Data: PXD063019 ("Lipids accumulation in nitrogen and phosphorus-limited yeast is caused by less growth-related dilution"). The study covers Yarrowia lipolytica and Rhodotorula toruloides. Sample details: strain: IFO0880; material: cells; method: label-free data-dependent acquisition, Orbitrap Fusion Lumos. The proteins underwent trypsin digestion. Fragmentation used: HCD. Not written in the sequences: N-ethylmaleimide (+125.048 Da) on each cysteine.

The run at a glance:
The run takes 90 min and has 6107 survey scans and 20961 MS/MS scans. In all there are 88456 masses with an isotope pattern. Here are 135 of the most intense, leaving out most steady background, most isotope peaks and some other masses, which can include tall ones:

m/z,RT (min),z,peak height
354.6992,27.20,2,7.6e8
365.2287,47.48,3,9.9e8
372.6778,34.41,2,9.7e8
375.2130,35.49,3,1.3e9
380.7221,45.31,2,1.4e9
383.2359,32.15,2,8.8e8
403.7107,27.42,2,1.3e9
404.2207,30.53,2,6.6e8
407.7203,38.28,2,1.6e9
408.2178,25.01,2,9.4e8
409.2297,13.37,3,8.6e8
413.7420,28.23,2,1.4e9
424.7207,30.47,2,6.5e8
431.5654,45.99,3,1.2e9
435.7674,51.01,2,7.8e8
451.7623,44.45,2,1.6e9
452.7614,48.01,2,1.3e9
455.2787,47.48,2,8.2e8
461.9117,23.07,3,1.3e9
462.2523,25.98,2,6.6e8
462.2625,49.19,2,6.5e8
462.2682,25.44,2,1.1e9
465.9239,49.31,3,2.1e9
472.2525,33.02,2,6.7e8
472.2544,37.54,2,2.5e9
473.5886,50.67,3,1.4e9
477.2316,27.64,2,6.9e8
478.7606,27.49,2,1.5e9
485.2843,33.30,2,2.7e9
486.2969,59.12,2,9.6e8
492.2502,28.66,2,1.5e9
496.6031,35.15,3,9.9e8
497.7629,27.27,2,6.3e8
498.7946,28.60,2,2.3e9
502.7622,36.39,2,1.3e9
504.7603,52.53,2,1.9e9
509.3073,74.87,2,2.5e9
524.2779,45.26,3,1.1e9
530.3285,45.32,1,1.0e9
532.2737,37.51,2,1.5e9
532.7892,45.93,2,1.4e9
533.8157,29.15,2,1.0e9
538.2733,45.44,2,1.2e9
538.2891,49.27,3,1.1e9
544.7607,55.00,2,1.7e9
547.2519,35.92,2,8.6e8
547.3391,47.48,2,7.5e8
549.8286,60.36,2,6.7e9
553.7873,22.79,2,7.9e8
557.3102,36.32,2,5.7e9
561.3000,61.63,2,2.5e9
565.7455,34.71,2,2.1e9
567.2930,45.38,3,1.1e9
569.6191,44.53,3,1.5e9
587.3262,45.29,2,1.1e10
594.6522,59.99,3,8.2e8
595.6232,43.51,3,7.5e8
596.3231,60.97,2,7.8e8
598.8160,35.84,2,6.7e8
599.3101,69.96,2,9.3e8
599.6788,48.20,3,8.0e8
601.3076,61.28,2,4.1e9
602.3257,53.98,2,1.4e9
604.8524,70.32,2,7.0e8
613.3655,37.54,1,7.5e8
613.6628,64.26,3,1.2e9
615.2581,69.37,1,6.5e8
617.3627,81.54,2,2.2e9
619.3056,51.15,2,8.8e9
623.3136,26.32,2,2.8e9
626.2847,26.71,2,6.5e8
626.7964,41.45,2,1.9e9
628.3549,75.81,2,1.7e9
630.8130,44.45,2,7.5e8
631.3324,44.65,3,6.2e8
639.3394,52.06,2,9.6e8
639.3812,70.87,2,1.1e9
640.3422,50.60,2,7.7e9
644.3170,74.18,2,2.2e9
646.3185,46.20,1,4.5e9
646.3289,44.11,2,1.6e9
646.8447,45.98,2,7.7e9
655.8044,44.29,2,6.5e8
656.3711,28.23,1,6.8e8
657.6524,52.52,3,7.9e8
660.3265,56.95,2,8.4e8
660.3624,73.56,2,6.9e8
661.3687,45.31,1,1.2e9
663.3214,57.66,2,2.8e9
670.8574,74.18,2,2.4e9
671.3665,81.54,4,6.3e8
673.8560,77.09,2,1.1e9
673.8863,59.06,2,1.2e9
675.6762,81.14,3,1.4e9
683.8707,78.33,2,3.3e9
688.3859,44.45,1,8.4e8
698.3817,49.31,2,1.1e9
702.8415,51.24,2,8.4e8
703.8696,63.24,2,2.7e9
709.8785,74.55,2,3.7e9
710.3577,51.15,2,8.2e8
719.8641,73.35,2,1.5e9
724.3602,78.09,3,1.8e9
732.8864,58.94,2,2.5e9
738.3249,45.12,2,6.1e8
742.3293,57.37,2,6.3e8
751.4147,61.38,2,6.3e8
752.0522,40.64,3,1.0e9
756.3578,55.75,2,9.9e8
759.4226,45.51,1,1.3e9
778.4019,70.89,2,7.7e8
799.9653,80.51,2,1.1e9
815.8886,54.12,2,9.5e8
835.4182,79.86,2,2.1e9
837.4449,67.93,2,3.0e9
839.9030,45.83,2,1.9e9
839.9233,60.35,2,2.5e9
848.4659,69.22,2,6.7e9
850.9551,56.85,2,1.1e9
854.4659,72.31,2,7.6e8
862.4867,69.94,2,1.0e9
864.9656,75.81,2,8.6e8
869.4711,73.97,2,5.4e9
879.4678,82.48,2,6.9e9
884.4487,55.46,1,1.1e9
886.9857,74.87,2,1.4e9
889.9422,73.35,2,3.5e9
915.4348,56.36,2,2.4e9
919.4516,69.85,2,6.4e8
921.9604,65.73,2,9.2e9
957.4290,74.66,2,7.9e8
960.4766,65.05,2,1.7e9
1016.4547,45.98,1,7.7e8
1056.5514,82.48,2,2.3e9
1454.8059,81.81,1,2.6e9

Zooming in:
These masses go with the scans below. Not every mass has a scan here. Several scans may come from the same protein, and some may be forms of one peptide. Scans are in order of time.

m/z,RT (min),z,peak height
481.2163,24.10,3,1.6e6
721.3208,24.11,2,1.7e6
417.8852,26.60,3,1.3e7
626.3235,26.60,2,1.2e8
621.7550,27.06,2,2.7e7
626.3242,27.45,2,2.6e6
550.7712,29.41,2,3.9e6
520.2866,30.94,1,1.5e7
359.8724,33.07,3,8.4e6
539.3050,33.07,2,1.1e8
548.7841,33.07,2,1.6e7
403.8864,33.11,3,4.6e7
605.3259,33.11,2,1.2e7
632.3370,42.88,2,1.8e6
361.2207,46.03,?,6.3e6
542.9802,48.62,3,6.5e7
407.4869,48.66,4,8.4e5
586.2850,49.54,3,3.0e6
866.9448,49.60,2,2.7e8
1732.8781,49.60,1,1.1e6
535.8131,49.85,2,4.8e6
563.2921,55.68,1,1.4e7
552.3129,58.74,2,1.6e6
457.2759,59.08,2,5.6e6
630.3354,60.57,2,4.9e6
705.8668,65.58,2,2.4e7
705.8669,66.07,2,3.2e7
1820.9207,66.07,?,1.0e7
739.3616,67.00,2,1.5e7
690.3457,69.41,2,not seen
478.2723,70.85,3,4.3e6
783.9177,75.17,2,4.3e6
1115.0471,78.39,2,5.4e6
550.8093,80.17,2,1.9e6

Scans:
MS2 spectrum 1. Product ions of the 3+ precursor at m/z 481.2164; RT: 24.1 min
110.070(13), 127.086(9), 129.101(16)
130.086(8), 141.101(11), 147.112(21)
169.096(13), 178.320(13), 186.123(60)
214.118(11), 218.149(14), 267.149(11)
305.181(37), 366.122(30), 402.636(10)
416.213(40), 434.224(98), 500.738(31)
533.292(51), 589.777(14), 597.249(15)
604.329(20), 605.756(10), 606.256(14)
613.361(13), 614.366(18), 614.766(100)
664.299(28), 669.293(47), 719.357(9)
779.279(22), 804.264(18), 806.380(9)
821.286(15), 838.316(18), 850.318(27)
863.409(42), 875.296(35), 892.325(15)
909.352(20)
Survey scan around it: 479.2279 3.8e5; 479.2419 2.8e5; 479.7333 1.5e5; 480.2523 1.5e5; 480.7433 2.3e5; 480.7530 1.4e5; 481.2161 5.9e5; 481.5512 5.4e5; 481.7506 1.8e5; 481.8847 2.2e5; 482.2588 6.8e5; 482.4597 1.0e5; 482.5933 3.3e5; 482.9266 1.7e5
Marked peaks:
y1 +K 147.112
y2 +A 218.149
y3 +S 305.181
y4 +E 434.224
y5 +V 533.292
y5++ 267.149
y6 +A 604.329
y7 +D 719.357
y8 +S 806.380
y9 +G 863.409
y10++ +H 500.738
y11++ +C 614.766
y12++ +V 664.299
b2 +NV 214.118
b7 838.316
b8 +A 909.352
y1-H2O 129.101
y1-NH3 130.086
y4-H2O 416.213
y11-H2O++ 605.756
y11-NH3++ 606.256
b7-NH3 821.286
b8-NH3 892.325
a2 186.123
internal-CH 366.122
immonium H 110.070
ID: NVCHGSDAVESAK (confidence 0.99)

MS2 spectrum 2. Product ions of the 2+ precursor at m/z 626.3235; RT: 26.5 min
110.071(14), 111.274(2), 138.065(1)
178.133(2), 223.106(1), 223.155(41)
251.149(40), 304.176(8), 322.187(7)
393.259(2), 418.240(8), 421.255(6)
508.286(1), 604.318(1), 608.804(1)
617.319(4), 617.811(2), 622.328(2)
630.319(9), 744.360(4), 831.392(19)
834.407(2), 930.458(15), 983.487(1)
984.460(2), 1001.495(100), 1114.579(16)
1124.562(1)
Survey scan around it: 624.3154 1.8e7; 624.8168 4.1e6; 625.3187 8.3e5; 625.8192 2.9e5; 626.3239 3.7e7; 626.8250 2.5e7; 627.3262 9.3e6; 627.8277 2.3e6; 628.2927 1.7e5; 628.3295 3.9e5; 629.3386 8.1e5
Marked peaks:
y4 418.240
y6 +PD 630.319
y7 +N 744.360
y8 +S 831.392
y9 +V 930.458
y10 +A 1001.495
y11 +I 1114.579
b2 +HI 251.149
b3 +A 322.187
b4 +V 421.255
b5 +S 508.286
b6 +N 622.328
b8 +PD 834.407
y10-H2O 983.487
b3-H2O 304.176
b6-H2O 604.318
a2 223.155
a4 393.259
parent-H2O++ 617.319
parent-NH3++ 617.811
immonium H 110.071
ID: HIAVSNPDVSGR (confidence 0.99)

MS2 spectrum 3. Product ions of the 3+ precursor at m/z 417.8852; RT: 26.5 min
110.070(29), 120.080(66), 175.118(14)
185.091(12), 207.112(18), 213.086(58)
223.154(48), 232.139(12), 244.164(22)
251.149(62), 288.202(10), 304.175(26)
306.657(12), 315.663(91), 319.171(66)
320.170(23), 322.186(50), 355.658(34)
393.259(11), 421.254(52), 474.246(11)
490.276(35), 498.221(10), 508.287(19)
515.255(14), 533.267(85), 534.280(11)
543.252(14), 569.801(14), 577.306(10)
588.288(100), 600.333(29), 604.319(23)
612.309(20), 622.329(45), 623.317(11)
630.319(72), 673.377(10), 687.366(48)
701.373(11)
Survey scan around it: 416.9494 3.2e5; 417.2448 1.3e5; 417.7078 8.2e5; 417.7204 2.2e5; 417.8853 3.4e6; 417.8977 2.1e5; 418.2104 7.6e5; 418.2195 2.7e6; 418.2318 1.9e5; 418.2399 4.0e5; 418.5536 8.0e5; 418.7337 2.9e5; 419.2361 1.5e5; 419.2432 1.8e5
Same neutral mass as scan 2, at another charge and at about the same time. Recurring here: that scan's b2, b3, b4, b5, b6 and y6.
Marked peaks:
y1 +R 175.118
y2 +G 232.139
y3 +S 319.171
y5 +DV 533.267
y6 +P 630.319
y6++ 315.663
b2 +HI 251.149
b3 +A 322.186
b4 +V 421.254
b5 +S 508.287
b6 +N 622.329
y5-H2O 515.255
y6-H2O 612.309
y6-H2O++ 306.657
b3-H2O 304.175
b5-H2O 490.276
b6-H2O 604.319
b7-H2O 701.373
a2 223.154
a4 393.259
internal-PD-CO 185.091
internal-PD 213.086
immonium H 110.070
ID: HIAVSNPDVSGR (confidence 0.99)

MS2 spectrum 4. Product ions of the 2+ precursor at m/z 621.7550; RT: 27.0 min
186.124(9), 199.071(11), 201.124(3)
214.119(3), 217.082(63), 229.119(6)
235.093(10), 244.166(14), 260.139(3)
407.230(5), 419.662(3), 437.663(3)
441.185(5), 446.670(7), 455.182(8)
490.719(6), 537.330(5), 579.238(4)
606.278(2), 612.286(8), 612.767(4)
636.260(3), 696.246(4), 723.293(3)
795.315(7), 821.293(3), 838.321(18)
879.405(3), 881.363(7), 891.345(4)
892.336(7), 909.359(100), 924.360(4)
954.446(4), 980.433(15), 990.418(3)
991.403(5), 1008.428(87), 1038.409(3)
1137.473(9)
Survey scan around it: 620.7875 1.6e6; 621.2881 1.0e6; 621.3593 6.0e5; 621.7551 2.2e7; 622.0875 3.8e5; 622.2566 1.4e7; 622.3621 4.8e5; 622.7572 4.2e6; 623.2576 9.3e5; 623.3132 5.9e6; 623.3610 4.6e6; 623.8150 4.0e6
Compared with scan 1, the neutral mass is about 199.13 Da lighter. The peaks in common include that scan's b2, b7 and b8. Shifted by that mass: that scan's y4 to 235.093 (y2 here).
Marked peaks:
y2 +ES 235.093
b2 +NV 214.119
b4 +CH 579.238
b5 +G 636.260
b6 +S 723.293
b7 +D 838.321
b7++ 419.662
b8 +A 909.359
b8++ 455.182
b9 +V 1008.428
b10 +E 1137.473
y2-H2O 217.082
b7-NH3 821.293
b8-H2O 891.345
b8-NH3 892.336
b8-NH3++ 446.670
b9-H2O 990.418
b9-NH3 991.403
a2 186.124
a8 881.363
a9 980.433
internal-VE-CO 201.124
internal-VE 229.119
ID: NVCHGSDAVES (confidence 0.99)

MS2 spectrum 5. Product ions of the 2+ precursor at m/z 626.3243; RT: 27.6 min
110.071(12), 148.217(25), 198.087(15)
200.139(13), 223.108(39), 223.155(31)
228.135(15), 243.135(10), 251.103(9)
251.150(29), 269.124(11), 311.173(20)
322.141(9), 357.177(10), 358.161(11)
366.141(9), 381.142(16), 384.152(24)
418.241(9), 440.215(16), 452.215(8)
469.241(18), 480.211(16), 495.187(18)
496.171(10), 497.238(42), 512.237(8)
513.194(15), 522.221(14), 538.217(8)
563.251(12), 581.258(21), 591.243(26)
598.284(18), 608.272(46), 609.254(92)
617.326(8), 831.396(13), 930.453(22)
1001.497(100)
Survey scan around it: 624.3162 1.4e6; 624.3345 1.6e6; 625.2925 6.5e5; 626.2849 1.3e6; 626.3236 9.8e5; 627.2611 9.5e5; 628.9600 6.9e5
The same precursor as scan 2. Shared peaks include scan 2's b2, y4, y8 and y10.
Marked peaks:
y4 418.241
y8 831.396
y10 +AV 1001.497
b2 +HI 251.150
a2 223.155
parent-H2O++ 617.326
immonium H 110.071
ID: HIAVSNPDVSGR (confidence 0.90)

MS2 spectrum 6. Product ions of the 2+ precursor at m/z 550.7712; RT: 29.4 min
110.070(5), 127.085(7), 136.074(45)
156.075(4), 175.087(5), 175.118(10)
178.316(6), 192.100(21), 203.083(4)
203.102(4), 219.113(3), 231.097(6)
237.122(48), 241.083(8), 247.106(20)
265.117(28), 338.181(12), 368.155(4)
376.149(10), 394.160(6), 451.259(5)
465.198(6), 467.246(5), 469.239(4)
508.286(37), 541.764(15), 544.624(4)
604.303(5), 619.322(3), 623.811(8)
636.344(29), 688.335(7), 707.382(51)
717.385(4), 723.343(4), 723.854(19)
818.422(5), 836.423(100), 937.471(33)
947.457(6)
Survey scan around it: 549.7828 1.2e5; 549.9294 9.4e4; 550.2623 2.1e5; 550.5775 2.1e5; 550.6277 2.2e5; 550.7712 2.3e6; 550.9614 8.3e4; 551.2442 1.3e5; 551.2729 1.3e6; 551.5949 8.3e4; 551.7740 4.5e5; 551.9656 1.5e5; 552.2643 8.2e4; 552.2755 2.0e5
Marked peaks:
y1 +R 175.118
y2 +Y 338.181
y4 +GI 508.286
y5 +Q 636.344
y6 +A 707.382
y7 +E 836.423
y8 +T 937.471
y8++ 469.239
b2 +YT 265.117
b3 +E 394.160
b4 +A 465.198
y5-NH3 619.322
b2-H2O 247.106
b3-H2O 376.149
a2 237.122
parent-H2O++ 541.764
internal-TE-CO 203.102
internal-TE 231.097
immonium Y 136.074
ID: YTEAQGIYR (confidence 0.99)

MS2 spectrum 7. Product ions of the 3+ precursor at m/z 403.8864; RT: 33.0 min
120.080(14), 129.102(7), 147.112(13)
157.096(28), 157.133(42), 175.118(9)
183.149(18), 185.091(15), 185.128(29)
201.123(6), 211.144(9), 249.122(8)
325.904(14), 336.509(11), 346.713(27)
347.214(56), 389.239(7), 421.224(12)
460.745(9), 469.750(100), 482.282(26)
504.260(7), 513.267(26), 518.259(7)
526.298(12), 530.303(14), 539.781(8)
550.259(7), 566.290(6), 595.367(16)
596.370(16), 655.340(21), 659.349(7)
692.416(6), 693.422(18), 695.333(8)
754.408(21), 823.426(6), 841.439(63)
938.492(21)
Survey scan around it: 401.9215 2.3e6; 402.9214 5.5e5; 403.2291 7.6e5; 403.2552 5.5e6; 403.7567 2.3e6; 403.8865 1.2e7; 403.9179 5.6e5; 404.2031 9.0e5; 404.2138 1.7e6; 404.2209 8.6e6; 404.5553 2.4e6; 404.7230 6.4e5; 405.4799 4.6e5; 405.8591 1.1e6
Marked peaks:
y1 +K 147.112
y3 +LE 389.239
y4 +H 526.298
y5 +E 655.340
y6 +V 754.408
y7 +S 841.439
y7++ 421.224
y8 +P 938.492
y8++ 469.750
y9++ +S 513.267
b2 +LA 185.128
y1-H2O 129.102
y7-H2O 823.426
y8-H2O++ 460.745
y9-H2O++ 504.260
y10-H2O++ 539.781
a2 157.133
internal-SP-CO 157.096
internal-SP 185.091
internal-PSVEH 550.259
ID: LASPSVEHLEK (confidence 0.99)

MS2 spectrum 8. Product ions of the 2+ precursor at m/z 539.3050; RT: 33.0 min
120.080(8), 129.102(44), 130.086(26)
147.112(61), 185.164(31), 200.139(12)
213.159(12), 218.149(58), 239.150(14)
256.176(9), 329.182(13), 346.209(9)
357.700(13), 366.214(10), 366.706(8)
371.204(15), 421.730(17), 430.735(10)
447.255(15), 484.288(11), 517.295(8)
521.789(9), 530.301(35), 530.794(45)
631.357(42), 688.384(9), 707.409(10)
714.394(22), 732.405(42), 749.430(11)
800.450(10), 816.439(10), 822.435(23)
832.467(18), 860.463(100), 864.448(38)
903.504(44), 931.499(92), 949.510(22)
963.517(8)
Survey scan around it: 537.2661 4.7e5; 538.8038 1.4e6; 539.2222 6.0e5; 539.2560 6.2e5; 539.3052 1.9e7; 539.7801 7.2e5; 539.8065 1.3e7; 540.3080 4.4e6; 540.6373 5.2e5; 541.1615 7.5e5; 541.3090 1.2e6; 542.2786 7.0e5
Marked peaks:
y1 +K 147.112
y2 +A 218.149
y3 +Q 346.209
y4 +T 447.255
y6 +LF 707.409
y7 +D 822.435
b2 +VR 256.176
b3 +D 371.204
b4 +L 484.288
b5 +F 631.357
b6 +T 732.405
b6++ 366.706
b7 +Q 860.463
b7++ 430.735
b8 +A 931.499
y1-H2O 129.102
y1-NH3 130.086
y2-H2O 200.139
y3-NH3 329.182
b2-NH3 239.150
b6-H2O 714.394
b6-H2O++ 357.700
b7-H2O++ 421.730
a7 832.467
a8 903.504
parent-H2O++ 530.301
parent-NH3++ 530.794
immonium F 120.080
ID: VRDLFTQAK (confidence 0.99)

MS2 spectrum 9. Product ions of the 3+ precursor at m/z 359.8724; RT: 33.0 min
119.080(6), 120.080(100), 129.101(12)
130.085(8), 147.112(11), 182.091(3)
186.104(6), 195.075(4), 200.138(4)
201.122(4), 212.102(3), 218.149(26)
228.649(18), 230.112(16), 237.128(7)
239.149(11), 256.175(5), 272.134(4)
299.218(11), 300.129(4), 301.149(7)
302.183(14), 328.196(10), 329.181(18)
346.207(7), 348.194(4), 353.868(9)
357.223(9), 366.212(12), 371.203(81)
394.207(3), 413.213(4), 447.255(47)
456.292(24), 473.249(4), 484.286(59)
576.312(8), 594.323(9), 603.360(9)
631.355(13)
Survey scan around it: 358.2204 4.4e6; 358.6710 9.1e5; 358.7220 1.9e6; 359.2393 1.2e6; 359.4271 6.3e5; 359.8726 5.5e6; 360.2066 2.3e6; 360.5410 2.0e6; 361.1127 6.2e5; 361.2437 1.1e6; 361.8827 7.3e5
The same neutral mass as scan 8, in a different charge state and at about the same time. Shared peaks include scan 8's b2, b3, b4, b5, y1, y2, y3 and y4.
Marked peaks:
y1 +K 147.112
y2 +A 218.149
y3 +Q 346.207
y4 +T 447.255
y5 +F 594.323
b2 +VR 256.175
b3 +D 371.203
b3++ 186.104
b4 +L 484.286
b5 +F 631.355
y1-H2O 129.101
y1-NH3 130.085
y2-H2O 200.138
y2-NH3 201.122
y3-H2O 328.196
y3-NH3 329.181
y5-H2O 576.312
b2-NH3 239.149
b2-NH3++ 120.080
a4 456.292
a5 603.360
parent-H2O+++ 353.868
internal-TQ-H2O 212.102
internal-TQ 230.112
internal-RD 272.134
internal-TQA 301.149
ID: VRDLFTQAK (confidence 0.99)

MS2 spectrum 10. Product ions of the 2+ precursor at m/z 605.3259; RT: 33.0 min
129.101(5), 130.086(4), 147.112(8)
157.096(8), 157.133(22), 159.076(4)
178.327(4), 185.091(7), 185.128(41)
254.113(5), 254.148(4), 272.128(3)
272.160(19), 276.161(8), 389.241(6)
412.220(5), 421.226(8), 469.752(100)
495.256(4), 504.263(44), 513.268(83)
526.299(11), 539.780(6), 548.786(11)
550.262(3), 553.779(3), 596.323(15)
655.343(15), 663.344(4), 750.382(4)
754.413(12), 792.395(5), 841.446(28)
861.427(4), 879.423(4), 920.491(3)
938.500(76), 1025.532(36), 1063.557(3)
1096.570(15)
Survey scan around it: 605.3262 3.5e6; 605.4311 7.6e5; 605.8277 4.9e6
The same neutral mass as scan 7, at another charge and at about the same time. Shared peaks include that scan's y4, y5, y6, y7, y7++, y8, y8++ and y9++.
Marked peaks:
y1 +K 147.112
y3 +LE 389.241
y4 +H 526.299
y5 +E 655.343
y6 +V 754.413
y7 +S 841.446
y7++ 421.226
y8 +P 938.500
y8++ 469.752
y9 +S 1025.532
y9++ 513.268
y10 +A 1096.570
y10++ 548.786
b2 +LA 185.128
b3 +S 272.160
b10 1063.557
y1-H2O 129.101
y1-NH3 130.086
y7-H2O++ 412.220
y8-H2O 920.491
y9-H2O++ 504.263
y10-H2O++ 539.780
b3-H2O 254.148
a2 157.133
parent-H2O++ 596.323
internal-SP-CO 157.096
internal-AS 159.076
internal-SP 185.091
internal-PSVEH 550.262
internal-PSVEHL 663.344
ID: LASPSVEHLEK (confidence 0.99)

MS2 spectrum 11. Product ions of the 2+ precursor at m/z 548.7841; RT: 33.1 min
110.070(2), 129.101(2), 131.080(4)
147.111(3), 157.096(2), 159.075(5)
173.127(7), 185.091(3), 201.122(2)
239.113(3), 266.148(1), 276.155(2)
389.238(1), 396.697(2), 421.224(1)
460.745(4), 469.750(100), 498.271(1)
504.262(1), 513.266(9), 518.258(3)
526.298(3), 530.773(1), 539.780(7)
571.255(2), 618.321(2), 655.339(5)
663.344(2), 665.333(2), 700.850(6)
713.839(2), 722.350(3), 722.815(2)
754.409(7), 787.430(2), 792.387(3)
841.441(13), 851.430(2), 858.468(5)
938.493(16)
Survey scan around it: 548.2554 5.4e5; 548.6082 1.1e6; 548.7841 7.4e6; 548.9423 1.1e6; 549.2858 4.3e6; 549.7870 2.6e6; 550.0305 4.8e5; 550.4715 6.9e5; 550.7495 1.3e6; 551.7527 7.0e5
Compared with scan 10, this peptide measures about 113.08 Da lighter. The two peak together, so the shorter may have broken off the longer in the ion source. Recurring here: scan 10's y4, y5, y6, y7, y7++, y8, y8++ and y9++. Shifted by that mass: scan 10's b3 to 159.075 (b2 here).
Marked peaks:
y1 +K 147.111
y2 +E 276.155
y3 +L 389.238
y4 +H 526.298
y5 +E 655.339
y6 +V 754.409
y7 +S 841.441
y7++ 421.224
y8 +P 938.493
y8++ 469.750
y9++ +S 513.266
b2 +AS 159.075
y1-H2O 129.101
y8-H2O++ 460.745
y9-H2O++ 504.262
a2 131.080
parent-H2O++ 539.780
internal-SP-CO 157.096
internal-SP 185.091
internal-PSVEHL 663.344
immonium H 110.070
ID: ASPSVEHLEK (confidence 0.99)

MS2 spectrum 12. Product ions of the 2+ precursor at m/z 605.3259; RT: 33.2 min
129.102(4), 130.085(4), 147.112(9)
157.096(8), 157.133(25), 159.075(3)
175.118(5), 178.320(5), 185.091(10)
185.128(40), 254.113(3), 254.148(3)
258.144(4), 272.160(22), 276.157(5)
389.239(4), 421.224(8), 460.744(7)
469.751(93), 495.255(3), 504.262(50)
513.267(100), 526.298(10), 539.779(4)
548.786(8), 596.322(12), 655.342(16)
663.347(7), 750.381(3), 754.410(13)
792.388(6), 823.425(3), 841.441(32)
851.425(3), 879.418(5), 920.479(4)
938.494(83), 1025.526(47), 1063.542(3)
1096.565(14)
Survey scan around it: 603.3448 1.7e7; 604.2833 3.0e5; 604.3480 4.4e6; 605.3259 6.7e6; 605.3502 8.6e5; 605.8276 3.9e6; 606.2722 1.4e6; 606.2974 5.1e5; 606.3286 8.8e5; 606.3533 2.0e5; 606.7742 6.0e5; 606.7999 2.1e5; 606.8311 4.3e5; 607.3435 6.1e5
Same precursor as scan 10 and at about the same time. The peaks in common include that scan's y7, y7++, y8, y8++, y9, y9++, y10 and y10++.
Marked peaks:
y1 +K 147.112
y2 +E 276.157
y3 +L 389.239
y4 +H 526.298
y5 +E 655.342
y6 +V 754.410
y7 +S 841.441
y7++ 421.224
y8 +P 938.494
y8++ 469.751
y9 +S 1025.526
y9++ 513.267
y10 +A 1096.565
y10++ 548.786
b2 +LA 185.128
b3 +S 272.160
b10 1063.542
y1-H2O 129.102
y1-NH3 130.085
y2-H2O 258.144
y7-H2O 823.425
y8-H2O 920.479
y8-H2O++ 460.744
y9-H2O++ 504.262
y10-H2O++ 539.779
b3-H2O 254.148
a2 157.133
parent-H2O++ 596.322
internal-SP-CO 157.096
internal-AS 159.075
internal-SP 185.091
internal-PSVEHL 663.347
ID: LASPSVEHLEK (confidence 0.99)

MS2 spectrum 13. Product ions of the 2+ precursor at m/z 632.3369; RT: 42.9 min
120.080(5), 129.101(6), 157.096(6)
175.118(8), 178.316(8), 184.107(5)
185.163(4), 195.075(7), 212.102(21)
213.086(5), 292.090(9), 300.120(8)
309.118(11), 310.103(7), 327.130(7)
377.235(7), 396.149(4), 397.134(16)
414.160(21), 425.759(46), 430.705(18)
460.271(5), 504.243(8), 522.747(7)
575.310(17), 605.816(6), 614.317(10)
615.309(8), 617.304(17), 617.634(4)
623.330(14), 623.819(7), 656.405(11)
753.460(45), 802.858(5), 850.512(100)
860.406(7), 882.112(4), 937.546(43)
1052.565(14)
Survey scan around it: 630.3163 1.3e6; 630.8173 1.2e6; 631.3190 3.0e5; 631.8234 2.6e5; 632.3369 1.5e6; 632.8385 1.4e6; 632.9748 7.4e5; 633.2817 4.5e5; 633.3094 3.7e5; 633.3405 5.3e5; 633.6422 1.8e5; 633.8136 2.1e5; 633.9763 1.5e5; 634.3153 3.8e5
Marked peaks:
y1 +R 175.118
y6 656.405
y7 +P 753.460
y7++ 377.235
y8 +P 850.512
y8++ 425.759
y9 +S 937.546
y10 +D 1052.565
y11++ +P 575.310
b2 +NP 212.102
b3 +D 327.130
b4 +S 414.160
y9-H2O++ 460.271
b2-NH3 195.075
b3-H2O 309.118
b3-NH3 310.103
b4-H2O 396.149
b4-NH3 397.134
a2 184.107
parent-H2O++ 623.330
parent-NH3++ 623.819
internal-PD 213.086
internal-PDS 300.120
ID: NPDSPPPLAVTR (confidence 0.99)

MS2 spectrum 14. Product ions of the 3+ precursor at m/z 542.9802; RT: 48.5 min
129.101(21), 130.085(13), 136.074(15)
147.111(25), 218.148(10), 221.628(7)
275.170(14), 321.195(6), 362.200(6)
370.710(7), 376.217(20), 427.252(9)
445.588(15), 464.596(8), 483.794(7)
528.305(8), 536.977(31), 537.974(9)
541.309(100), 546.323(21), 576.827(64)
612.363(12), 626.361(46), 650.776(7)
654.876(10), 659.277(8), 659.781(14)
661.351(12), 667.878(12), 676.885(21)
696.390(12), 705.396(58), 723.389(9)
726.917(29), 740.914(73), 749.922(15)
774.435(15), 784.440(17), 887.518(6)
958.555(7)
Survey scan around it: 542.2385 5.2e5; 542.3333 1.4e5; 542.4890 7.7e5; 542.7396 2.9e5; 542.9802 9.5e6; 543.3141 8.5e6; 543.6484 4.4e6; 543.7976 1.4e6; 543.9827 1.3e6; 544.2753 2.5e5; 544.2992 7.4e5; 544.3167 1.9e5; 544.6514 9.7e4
Marked peaks:
y1 +K 147.111
y2 +A 218.148
y3 +G 275.170
y4 +T 376.217
y6 +AV 546.323
y7 +D 661.351
y8 +I 774.435
y9 +I 887.518
y10 +A 958.555
b3++ +RRE 221.628
b6++ +QVA 370.710
b7++ +I 427.252
b8++ +I 483.794
b9++ +D 541.309
b10++ +A 576.827
b11++ +V 626.361
b12++ +T 676.885
b13++ +G 705.396
b14++ +A 740.914
y1-H2O 129.101
y1-NH3 130.085
y14-H2O++ 726.917
b6-NH3 723.389
b6-NH3++ 362.200
b12-H2O++ 667.878
b13-H2O++ 696.390
parent-H2O+++ 536.977
ID: RREQVAIIDAVTGAK (confidence 0.99)

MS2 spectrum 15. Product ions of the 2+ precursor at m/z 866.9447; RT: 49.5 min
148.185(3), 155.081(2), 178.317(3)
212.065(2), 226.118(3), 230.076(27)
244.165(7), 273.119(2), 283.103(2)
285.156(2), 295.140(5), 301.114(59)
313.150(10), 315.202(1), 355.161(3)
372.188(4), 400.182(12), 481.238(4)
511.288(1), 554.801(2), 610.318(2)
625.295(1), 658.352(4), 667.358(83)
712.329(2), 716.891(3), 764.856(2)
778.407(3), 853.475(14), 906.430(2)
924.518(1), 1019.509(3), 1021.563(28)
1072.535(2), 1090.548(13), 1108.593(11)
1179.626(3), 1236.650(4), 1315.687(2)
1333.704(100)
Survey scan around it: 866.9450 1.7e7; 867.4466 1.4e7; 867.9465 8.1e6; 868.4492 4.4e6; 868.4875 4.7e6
Marked peaks:
y2 +PK 244.165
y3 +A 315.202
y9 853.475
y10 +A 924.518
y11 +P 1021.563
y11++ 511.288
y12 +S 1108.593
y12++ 554.801
y13 +A 1179.626
y14 +G 1236.650
y15 +P 1333.704
y15++ 667.358
y16++ +V 716.891
b2 +DN 230.076
b3 +A 301.114
b4 +V 400.182
b7 +PGA 625.295
b8 +S 712.329
y14-NH3++ 610.318
y15-H2O 1315.687
y15-H2O++ 658.352
b2-H2O 212.065
b3-H2O 283.103
a3 273.119
a4 372.188
internal-PG 155.081
internal-PGA 226.118
internal-NAV 285.156
internal-PGAS 313.150
internal-PGASPA 481.238
ID: DNAVPGASPAPGAAELAPK (confidence 0.99)

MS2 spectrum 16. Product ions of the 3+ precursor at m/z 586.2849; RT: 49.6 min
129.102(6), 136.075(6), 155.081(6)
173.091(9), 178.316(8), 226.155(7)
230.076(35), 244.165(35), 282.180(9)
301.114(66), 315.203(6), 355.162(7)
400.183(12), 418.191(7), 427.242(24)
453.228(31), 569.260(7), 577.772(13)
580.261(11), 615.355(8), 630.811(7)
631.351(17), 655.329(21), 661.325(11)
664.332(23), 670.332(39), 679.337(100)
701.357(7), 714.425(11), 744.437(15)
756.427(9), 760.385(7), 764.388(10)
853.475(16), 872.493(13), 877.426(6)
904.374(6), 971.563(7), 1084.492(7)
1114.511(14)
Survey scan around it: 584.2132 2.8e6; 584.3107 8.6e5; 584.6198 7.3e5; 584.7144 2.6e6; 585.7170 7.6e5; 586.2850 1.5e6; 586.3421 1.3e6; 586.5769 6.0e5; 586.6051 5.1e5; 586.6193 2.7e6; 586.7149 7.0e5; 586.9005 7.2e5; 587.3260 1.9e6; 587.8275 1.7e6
Marked peaks: no ion series assigned
ID: no reliable match

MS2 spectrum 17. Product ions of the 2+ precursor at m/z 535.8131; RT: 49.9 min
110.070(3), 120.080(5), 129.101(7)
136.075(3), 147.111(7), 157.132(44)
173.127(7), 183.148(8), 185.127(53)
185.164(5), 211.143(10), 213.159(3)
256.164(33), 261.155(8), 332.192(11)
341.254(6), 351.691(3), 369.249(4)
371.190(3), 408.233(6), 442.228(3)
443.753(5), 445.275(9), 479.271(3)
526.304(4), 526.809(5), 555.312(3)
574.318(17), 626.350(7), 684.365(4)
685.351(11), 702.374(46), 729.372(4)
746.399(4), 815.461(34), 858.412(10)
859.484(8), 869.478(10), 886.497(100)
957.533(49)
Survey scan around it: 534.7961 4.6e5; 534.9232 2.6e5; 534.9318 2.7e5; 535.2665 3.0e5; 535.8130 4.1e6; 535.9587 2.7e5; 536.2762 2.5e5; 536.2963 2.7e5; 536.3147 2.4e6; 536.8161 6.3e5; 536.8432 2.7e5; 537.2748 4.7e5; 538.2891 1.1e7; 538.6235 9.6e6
Marked peaks:
y1 +K 147.111
y2 +N 261.155
y3 +A 332.192
y4 +L 445.275
y5 +E 574.318
y6 +Q 702.374
y6++ 351.691
y7 +L 815.461
y7++ 408.233
y8 +A 886.497
y8++ 443.753
y9 +A 957.533
y9++ 479.271
b2 +IA 185.127
b3 +A 256.164
b4 +L 369.249
b6 +QE 626.350
y1-H2O 129.101
y6-H2O 684.365
y6-NH3 685.351
y8-NH3 869.478
a2 157.132
a4 341.254
parent-H2O++ 526.809
internal-LQE 371.190
internal-ALQE 442.228
ID: IAALQELANK (confidence 0.99)

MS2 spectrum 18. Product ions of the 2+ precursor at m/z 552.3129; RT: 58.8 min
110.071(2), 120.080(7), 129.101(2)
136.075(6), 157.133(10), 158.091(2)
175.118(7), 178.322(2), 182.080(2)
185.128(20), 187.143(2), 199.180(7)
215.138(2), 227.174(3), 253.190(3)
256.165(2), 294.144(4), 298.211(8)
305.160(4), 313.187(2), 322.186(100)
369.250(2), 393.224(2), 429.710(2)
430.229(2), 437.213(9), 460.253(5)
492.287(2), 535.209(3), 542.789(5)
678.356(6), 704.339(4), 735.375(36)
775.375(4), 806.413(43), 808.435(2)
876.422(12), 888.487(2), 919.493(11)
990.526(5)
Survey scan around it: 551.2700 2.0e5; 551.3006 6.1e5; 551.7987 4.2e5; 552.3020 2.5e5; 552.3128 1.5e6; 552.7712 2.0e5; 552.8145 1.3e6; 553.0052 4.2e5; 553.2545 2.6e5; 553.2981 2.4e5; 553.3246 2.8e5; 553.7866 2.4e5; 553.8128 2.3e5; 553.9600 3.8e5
Marked peaks:
y1 +R 175.118
y2 +F 322.186
y3 +A 393.224
y4 +V 492.287
y6 +GE 678.356
y7 +G 735.375
y8 +A 806.413
y9 +I 919.493
y9++ 460.253
y10 +A 990.526
b2 +LA 185.128
b3 +I 298.211
b4 +A 369.250
y1-NH3 158.091
y2-NH3 305.160
a2 157.133
internal-AIA 256.165
internal-AIAG 313.187
immonium F 120.080
ID: LAIAGGEVAFR (confidence 0.99)

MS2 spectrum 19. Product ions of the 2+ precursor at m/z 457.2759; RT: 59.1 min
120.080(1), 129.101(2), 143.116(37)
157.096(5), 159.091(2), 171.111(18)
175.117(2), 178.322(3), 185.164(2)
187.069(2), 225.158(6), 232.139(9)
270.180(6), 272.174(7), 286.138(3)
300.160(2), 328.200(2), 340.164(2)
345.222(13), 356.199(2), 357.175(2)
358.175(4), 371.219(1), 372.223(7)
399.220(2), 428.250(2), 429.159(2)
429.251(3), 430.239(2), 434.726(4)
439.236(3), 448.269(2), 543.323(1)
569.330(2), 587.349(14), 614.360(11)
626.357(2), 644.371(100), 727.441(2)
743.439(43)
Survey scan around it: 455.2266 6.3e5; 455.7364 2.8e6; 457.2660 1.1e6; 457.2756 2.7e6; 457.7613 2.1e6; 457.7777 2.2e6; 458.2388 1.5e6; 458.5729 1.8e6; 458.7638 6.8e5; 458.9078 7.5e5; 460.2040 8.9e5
Marked peaks:
y1 +R 175.117
y2 +G 232.139
y3 +I 345.222
y5 +EI 587.349
y6 +G 644.371
y7 +V 743.439
y7++ 372.223
b2 +GL 171.111
b3 +V 270.180
b6 +GEI 569.330
y3-NH3 328.200
y6-H2O 626.357
a2 143.116
parent-H2O++ 448.269
internal-VG-CO 129.101
internal-VG 157.096
internal-GE 187.069
internal-VGE 286.138
internal-LVGE 399.220
ID: GLVGEIIGR (confidence 0.99)

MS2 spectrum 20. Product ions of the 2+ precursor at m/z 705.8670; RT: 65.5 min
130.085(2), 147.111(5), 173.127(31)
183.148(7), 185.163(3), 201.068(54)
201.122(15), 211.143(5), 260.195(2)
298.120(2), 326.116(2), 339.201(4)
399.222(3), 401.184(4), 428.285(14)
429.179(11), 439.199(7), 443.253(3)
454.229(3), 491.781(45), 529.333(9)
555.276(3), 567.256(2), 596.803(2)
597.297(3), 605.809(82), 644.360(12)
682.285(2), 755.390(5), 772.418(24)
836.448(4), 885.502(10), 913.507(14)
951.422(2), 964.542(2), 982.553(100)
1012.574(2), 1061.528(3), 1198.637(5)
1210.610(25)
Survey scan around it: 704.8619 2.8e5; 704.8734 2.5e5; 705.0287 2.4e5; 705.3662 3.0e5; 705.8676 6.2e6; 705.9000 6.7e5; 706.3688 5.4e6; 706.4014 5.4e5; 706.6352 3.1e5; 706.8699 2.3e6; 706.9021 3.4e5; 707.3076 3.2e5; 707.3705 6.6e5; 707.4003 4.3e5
Marked peaks:
y1 +K 147.111
y2 +I 260.195
y4 +PA 428.285
y5 +T 529.333
y6 +D 644.360
y7 +Q 772.418
y8 +I 885.502
y8++ 443.253
y9 +P 982.553
y9++ 491.781
y10 +C 1210.610
y10++ 605.809
b2 +SL 201.122
b3 +C 429.179
y1-NH3 130.085
y7-NH3 755.390
y9-H2O 964.542
y10-H2O++ 596.803
y10-NH3++ 597.297
a2 173.127
a3 401.184
internal-PI-CO 183.148
internal-PI 211.143
internal-CP-CO 298.120
internal-CP 326.116
internal-PIQ 339.201
internal-LCP 439.199
internal-PIQD 454.229
internal-PIQDT 555.276
internal-CPIQ 567.256
ID: SLCPIQDTPAIK (confidence 0.99)
Likely also present: VIGEVPILASEQR (2+, m/z 705.90): b4 399.222, y8 913.507, y9 1012.574, y11 1198.637

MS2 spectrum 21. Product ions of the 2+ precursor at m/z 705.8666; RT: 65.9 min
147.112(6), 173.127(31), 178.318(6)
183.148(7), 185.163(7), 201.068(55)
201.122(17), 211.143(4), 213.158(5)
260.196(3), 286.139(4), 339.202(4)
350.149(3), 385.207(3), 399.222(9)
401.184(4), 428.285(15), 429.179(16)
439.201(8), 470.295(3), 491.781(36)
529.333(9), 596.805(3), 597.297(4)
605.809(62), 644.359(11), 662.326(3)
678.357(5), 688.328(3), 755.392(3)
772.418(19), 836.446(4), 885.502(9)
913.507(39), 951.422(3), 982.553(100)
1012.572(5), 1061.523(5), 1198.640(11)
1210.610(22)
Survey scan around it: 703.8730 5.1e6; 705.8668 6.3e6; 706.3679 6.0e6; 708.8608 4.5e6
Same precursor as scan 20 and at about the same time. Recurring here: scan 20's y5, y6, y7, y8, y9, y9++, y10 and y10++.
Marked peaks:
y1 +K 147.112
y2 +I 260.196
y4 +PA 428.285
y5 +T 529.333
y6 +D 644.359
y7 +Q 772.418
y8 +I 885.502
y9 +P 982.553
y9++ 491.781
y10 +C 1210.610
y10++ 605.809
b2 +SL 201.122
b3 +C 429.179
y7-NH3 755.392
y10-H2O++ 596.805
y10-NH3++ 597.297
a2 173.127
a3 401.184
internal-PI-CO 183.148
internal-PI 211.143
internal-PIQ 339.202
internal-LCP 439.201
ID: SLCPIQDTPAIK (confidence 0.99)

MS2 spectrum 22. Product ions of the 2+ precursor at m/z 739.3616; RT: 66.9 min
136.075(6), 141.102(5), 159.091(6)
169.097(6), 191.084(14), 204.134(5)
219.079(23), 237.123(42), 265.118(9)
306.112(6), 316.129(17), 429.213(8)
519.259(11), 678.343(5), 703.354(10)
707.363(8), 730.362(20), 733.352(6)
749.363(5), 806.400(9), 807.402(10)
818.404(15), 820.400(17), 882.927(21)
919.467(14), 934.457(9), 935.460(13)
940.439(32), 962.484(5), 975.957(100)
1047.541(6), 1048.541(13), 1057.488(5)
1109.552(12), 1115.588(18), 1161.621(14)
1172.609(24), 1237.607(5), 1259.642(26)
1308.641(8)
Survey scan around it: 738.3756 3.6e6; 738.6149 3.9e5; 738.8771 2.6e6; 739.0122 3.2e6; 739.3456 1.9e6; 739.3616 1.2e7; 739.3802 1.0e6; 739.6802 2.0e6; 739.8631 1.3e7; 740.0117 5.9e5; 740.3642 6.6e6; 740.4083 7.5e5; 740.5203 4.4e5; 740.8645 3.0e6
Marked peaks:
y2 +GK 204.134
y4 +WE 519.259
y6 +MV 749.363
y7 +A 820.400
y8 +V 919.467
y10 +PV 1115.588
y11 +G 1172.609
y12 +S 1259.642
b2 +M[Oxidation]A 219.079
b3 +S 306.112
a2 191.084
parent-CH4SO++ 707.363
parent-H2O++ 730.362
immonium W 159.091
ID: M[Oxidation]ASGPVVAMVWEGK (confidence 0.99)

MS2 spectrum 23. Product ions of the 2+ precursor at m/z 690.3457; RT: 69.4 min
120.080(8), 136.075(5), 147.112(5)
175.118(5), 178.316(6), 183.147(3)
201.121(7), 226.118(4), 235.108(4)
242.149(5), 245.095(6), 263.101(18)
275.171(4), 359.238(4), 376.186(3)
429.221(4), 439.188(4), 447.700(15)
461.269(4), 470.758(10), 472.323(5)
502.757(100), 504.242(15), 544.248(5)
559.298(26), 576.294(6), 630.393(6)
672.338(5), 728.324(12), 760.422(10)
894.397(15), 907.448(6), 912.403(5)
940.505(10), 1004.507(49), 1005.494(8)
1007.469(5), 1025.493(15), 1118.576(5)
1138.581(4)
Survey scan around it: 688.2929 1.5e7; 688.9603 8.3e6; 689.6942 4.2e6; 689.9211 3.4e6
Marked peaks:
y1 +K 147.112
y2 +Q 275.171
y4 +SV 461.269
y5 +D 576.294
y7 +AL 760.422
y8 +M[Oxidation] 907.448
y9 +P 1004.507
y9++ 502.757
y10++ +L 559.298
b2 +FD 263.101
b3 +L 376.186
y9-CH4SO 940.505
y9-CH4SO++ 470.758
b2-H2O 245.095
a2 235.108
immonium F 120.080
ID: FDLPM[Oxidation]ALDSVQK (confidence 0.99)

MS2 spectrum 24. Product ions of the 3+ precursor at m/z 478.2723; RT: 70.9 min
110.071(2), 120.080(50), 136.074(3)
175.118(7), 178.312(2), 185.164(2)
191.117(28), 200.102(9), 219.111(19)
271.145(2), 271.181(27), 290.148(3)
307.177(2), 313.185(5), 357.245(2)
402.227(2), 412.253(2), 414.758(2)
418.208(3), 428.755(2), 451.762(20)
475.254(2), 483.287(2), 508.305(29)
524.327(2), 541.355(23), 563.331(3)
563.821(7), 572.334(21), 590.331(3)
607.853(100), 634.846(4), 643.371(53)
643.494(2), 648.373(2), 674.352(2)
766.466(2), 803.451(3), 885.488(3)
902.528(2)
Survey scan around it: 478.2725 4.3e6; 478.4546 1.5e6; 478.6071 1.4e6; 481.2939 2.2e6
Marked peaks:
y1 +R 175.118
y4 +PLR 541.355
y4++ 271.181
y6 +FD 803.451
y6++ 402.227
y7++ +V 451.762
y8++ +I 508.305
y9++ +Q 572.334
y10++ +A 607.853
y11++ +A 643.371
b2 +FA 219.111
b3 +A 290.148
b4 +Q 418.208
y4-NH3 524.327
y7-NH3 885.488
y9-H2O++ 563.331
y9-NH3++ 563.821
a2 191.117
internal-AQ 200.102
internal-AQI 313.185
internal-AQIV 412.253
internal-IVFD 475.254
immonium F 120.080
ID: FAAQIVFDPLRR (confidence 0.99)

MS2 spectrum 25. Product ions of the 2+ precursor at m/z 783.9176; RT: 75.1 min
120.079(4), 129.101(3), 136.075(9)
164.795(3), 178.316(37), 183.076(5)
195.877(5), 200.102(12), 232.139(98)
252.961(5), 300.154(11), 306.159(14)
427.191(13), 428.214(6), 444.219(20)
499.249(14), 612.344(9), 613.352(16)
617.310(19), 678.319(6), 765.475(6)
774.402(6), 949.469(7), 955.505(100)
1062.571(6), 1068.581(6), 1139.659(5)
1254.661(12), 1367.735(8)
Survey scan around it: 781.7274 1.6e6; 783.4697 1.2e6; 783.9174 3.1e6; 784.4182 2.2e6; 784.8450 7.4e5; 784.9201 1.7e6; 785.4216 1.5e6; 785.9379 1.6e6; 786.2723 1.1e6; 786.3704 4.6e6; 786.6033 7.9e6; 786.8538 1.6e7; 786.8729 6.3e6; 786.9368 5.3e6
Marked peaks:
y2 +MR 306.159
y5 +PVD 617.310
y8 +PQI 955.505
y9 +L 1068.581
y11 +DA 1254.661
y12 +I 1367.735
b2 +AQ 200.102
b4 +ID 428.214
b5 +A 499.249
b6 +L 612.344
b2-NH3 183.076
internal-IDA 300.154
ID: AQIDALPQIPVDMR (confidence 0.99)

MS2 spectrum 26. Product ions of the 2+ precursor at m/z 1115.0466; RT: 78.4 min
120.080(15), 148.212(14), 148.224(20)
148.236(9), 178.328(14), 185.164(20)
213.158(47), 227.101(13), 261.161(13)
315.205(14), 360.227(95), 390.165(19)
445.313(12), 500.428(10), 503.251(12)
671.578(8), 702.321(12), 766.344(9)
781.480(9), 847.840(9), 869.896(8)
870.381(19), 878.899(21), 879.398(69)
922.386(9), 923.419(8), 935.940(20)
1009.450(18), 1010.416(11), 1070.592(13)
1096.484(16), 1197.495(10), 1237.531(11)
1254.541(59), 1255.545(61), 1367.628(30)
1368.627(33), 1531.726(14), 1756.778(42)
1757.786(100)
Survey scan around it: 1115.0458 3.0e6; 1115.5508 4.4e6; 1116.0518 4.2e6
Marked peaks:
y6 702.321
y9 +SGY 1009.450
y10 +S 1096.484
y12 +GT 1254.541
y13 +I 1367.628
y16 +PEY 1756.778
y16++ 878.899
b2 +VL 213.158
b3 +F 360.227
y12-NH3 1237.531
y16-H2O++ 869.896
y16-NH3++ 870.381
a2 185.164
internal-PE 227.101
internal-LF 261.161
internal-PEY 390.165
internal-LPEY 503.251
immonium F 120.080
y12 isotope 1255.545
y13 isotope 1368.627
ID: VLFLPEYIGTSSGYQNNNRG (confidence 0.90)

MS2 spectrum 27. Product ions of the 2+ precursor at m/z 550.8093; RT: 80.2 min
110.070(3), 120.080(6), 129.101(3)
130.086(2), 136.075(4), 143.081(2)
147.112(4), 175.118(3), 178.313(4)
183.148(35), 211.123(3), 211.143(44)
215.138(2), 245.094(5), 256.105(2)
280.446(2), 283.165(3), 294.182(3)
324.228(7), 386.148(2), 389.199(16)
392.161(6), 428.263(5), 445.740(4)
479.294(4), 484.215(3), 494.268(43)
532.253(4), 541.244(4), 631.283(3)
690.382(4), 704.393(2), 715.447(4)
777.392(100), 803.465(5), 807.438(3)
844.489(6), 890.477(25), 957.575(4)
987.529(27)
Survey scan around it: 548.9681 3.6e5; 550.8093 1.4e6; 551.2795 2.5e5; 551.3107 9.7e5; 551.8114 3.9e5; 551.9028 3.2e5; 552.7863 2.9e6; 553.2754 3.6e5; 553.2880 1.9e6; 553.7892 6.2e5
Marked peaks:
y1 +K 147.112
y2 +F 294.182
y6 777.392
y6++ 389.199
y7 +L 890.477
y7++ 445.740
y8 +P 987.529
y8++ 494.268
b2 +IP 211.143
b3 +L 324.228
b7 807.438
y1-H2O 129.101
y1-NH3 130.086
a2 183.148
internal-PEAW 484.215
internal-PEAWF 631.283
immonium F 120.080
ID: IPLPEAWFK (confidence 0.90)

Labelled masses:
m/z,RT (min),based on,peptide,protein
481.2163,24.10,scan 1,NVCHGSDAVESAK,Nucleoside diphosphate kinase (A0A0K3CM94)
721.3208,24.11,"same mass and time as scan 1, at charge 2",NVCHGSDAVESAK,Nucleoside diphosphate kinase (A0A0K3CM94)
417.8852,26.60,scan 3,HIAVSNPDVSGR,Proteophosphoglycan ppg4 (A0A0K3C7B6)
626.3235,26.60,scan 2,HIAVSNPDVSGR,Proteophosphoglycan ppg4 (A0A0K3C7B6)
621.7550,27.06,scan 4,NVCHGSDAVES,Nucleoside diphosphate kinase (A0A0K3CM94)
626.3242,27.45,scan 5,HIAVSNPDVSGR,Proteophosphoglycan ppg4 (A0A0K3C7B6)
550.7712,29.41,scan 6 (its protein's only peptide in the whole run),YTEAQGIYR,2-hydroxyacid dehydrogenase (A0A2T0AF63) (rests on one peptide)
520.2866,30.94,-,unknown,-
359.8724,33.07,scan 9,VRDLFTQAK,Proteophosphoglycan ppg4 (A0A0K3C7B6)
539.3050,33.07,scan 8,VRDLFTQAK,Proteophosphoglycan ppg4 (A0A0K3C7B6)
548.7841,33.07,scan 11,ASPSVEHLEK,Nucleoside diphosphate kinase (A0A0K3CM94)
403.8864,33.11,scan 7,LASPSVEHLEK,Nucleoside diphosphate kinase (A0A0K3CM94)
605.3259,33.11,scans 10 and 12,LASPSVEHLEK,Nucleoside diphosphate kinase (A0A0K3CM94)
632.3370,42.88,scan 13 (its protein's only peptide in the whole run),NPDSPPPLAVTR,Cyclin-like domain-containing protein (A0A0K3CEQ2) (rests on one peptide)
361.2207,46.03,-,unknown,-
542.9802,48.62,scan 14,RREQVAIIDAVTGAK,BY PROTMAP: gi|472581288|gb|EMS19032.1| phenylacetyl-CoA ligase [Rhodosporidium toruloides NP11] gi|647399913|emb|CDR44894.1| RHTO0S10e02696g1_1 [Rhodosporidium toruloides] (A0A0K3CG56)
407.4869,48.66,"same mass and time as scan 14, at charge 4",RREQVAIIDAVTGAK,BY PROTMAP: gi|472581288|gb|EMS19032.1| phenylacetyl-CoA ligase [Rhodosporidium toruloides NP11] gi|647399913|emb|CDR44894.1| RHTO0S10e02696g1_1 [Rhodosporidium toruloides] (A0A0K3CG56)
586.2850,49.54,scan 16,unknown,-
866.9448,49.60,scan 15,DNAVPGASPAPGAAELAPK,Proteophosphoglycan ppg4 (A0A0K3C7B6)
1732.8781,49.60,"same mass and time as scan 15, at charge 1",DNAVPGASPAPGAAELAPK,Proteophosphoglycan ppg4 (A0A0K3C7B6)
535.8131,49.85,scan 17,IAALQELANK,Chromatin modification-related protein EAF3 (A0A0K3CK49)
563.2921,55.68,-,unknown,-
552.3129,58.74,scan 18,LAIAGGEVAFR,Peptidase family M1-domain containing protein (A0A2S9ZYN5)
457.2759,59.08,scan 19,GLVGEIIGR,Nucleoside diphosphate kinase (A0A0K3CM94)
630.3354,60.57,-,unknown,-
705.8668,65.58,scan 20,SLCPIQDTPAIK,Peptidase family M1-domain containing protein (A0A2S9ZYN5)
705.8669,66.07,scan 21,SLCPIQDTPAIK,Peptidase family M1-domain containing protein (A0A2S9ZYN5)
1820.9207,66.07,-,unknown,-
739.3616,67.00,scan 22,M[Oxidation]ASGPVVAMVWEGK,Nucleoside diphosphate kinase (A0A0K3CM94)
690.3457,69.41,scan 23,FDLPM[Oxidation]ALDSVQK,BY PROTMAP: gi|472581288|gb|EMS19032.1| phenylacetyl-CoA ligase [Rhodosporidium toruloides NP11] gi|647399913|emb|CDR44894.1| RHTO0S10e02696g1_1 [Rhodosporidium toruloides] (A0A0K3CG56)
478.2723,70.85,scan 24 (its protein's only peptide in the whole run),FAAQIVFDPLRR,Mei4-dependent protein 6 (A0A2T0AF33) (rests on one peptide)
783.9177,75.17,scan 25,AQIDALPQIPVDMR,Chromatin modification-related protein EAF3 (A0A0K3CK49)
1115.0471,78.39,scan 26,VLFLPEYIGTSSGYQNNNRG,Chromatin modification-related protein EAF3 (A0A0K3CK49)
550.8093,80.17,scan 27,IPLPEAWFK,Chromatin modification-related protein EAF3 (A0A0K3CK49)

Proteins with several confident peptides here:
- Scans 1, 4, 7, 10, 11, 12, 19 and 22: 6 peptides of Nucleoside diphosphate kinase (FGENESH: predicted gene_7.522, A0A0K3CM94). These scans cover residues 16-24, 37-47, 65-78 and 112-124 of its 149 residues.
- Scans 2, 3, 5, 8, 9 and 15: 3 peptides of Proteophosphoglycan ppg4 (FGENESH: predicted gene_2.624, A0A0K3C7B6). These scans cover residues 75-93, 418-426 and 502-513 of its 955 residues.
- Scans 14 and 23: 2 peptides of BY PROTMAP: gi|472581288|gb|EMS19032.1| phenylacetyl-CoA ligase [Rhodosporidium toruloides NP11] gi|647399913|emb|CDR44894.1| RHTO0S10e02696g1_1 [Rhodosporidium toruloides] (FGENESH: predicted gene_6.288, A0A0K3CG56). These scans cover residues 34-48 and 268-279 of its 553 residues.
- Scans 17, 25, 26 and 27: 4 peptides of Chromatin modification-related protein EAF3 (FGENESH: predicted gene_9.269, A0A0K3CK49). These scans cover residues 464-477, 626-635, 716-724 and 1231-1250 of its 1250 residues.
- Scans 18, 20 and 21: 2 peptides of Peptidase family M1-domain containing protein (AAT19DRAFT_11011, A0A2S9ZYN5). These scans cover residues 149-160 and 211-221 of its 636 residues.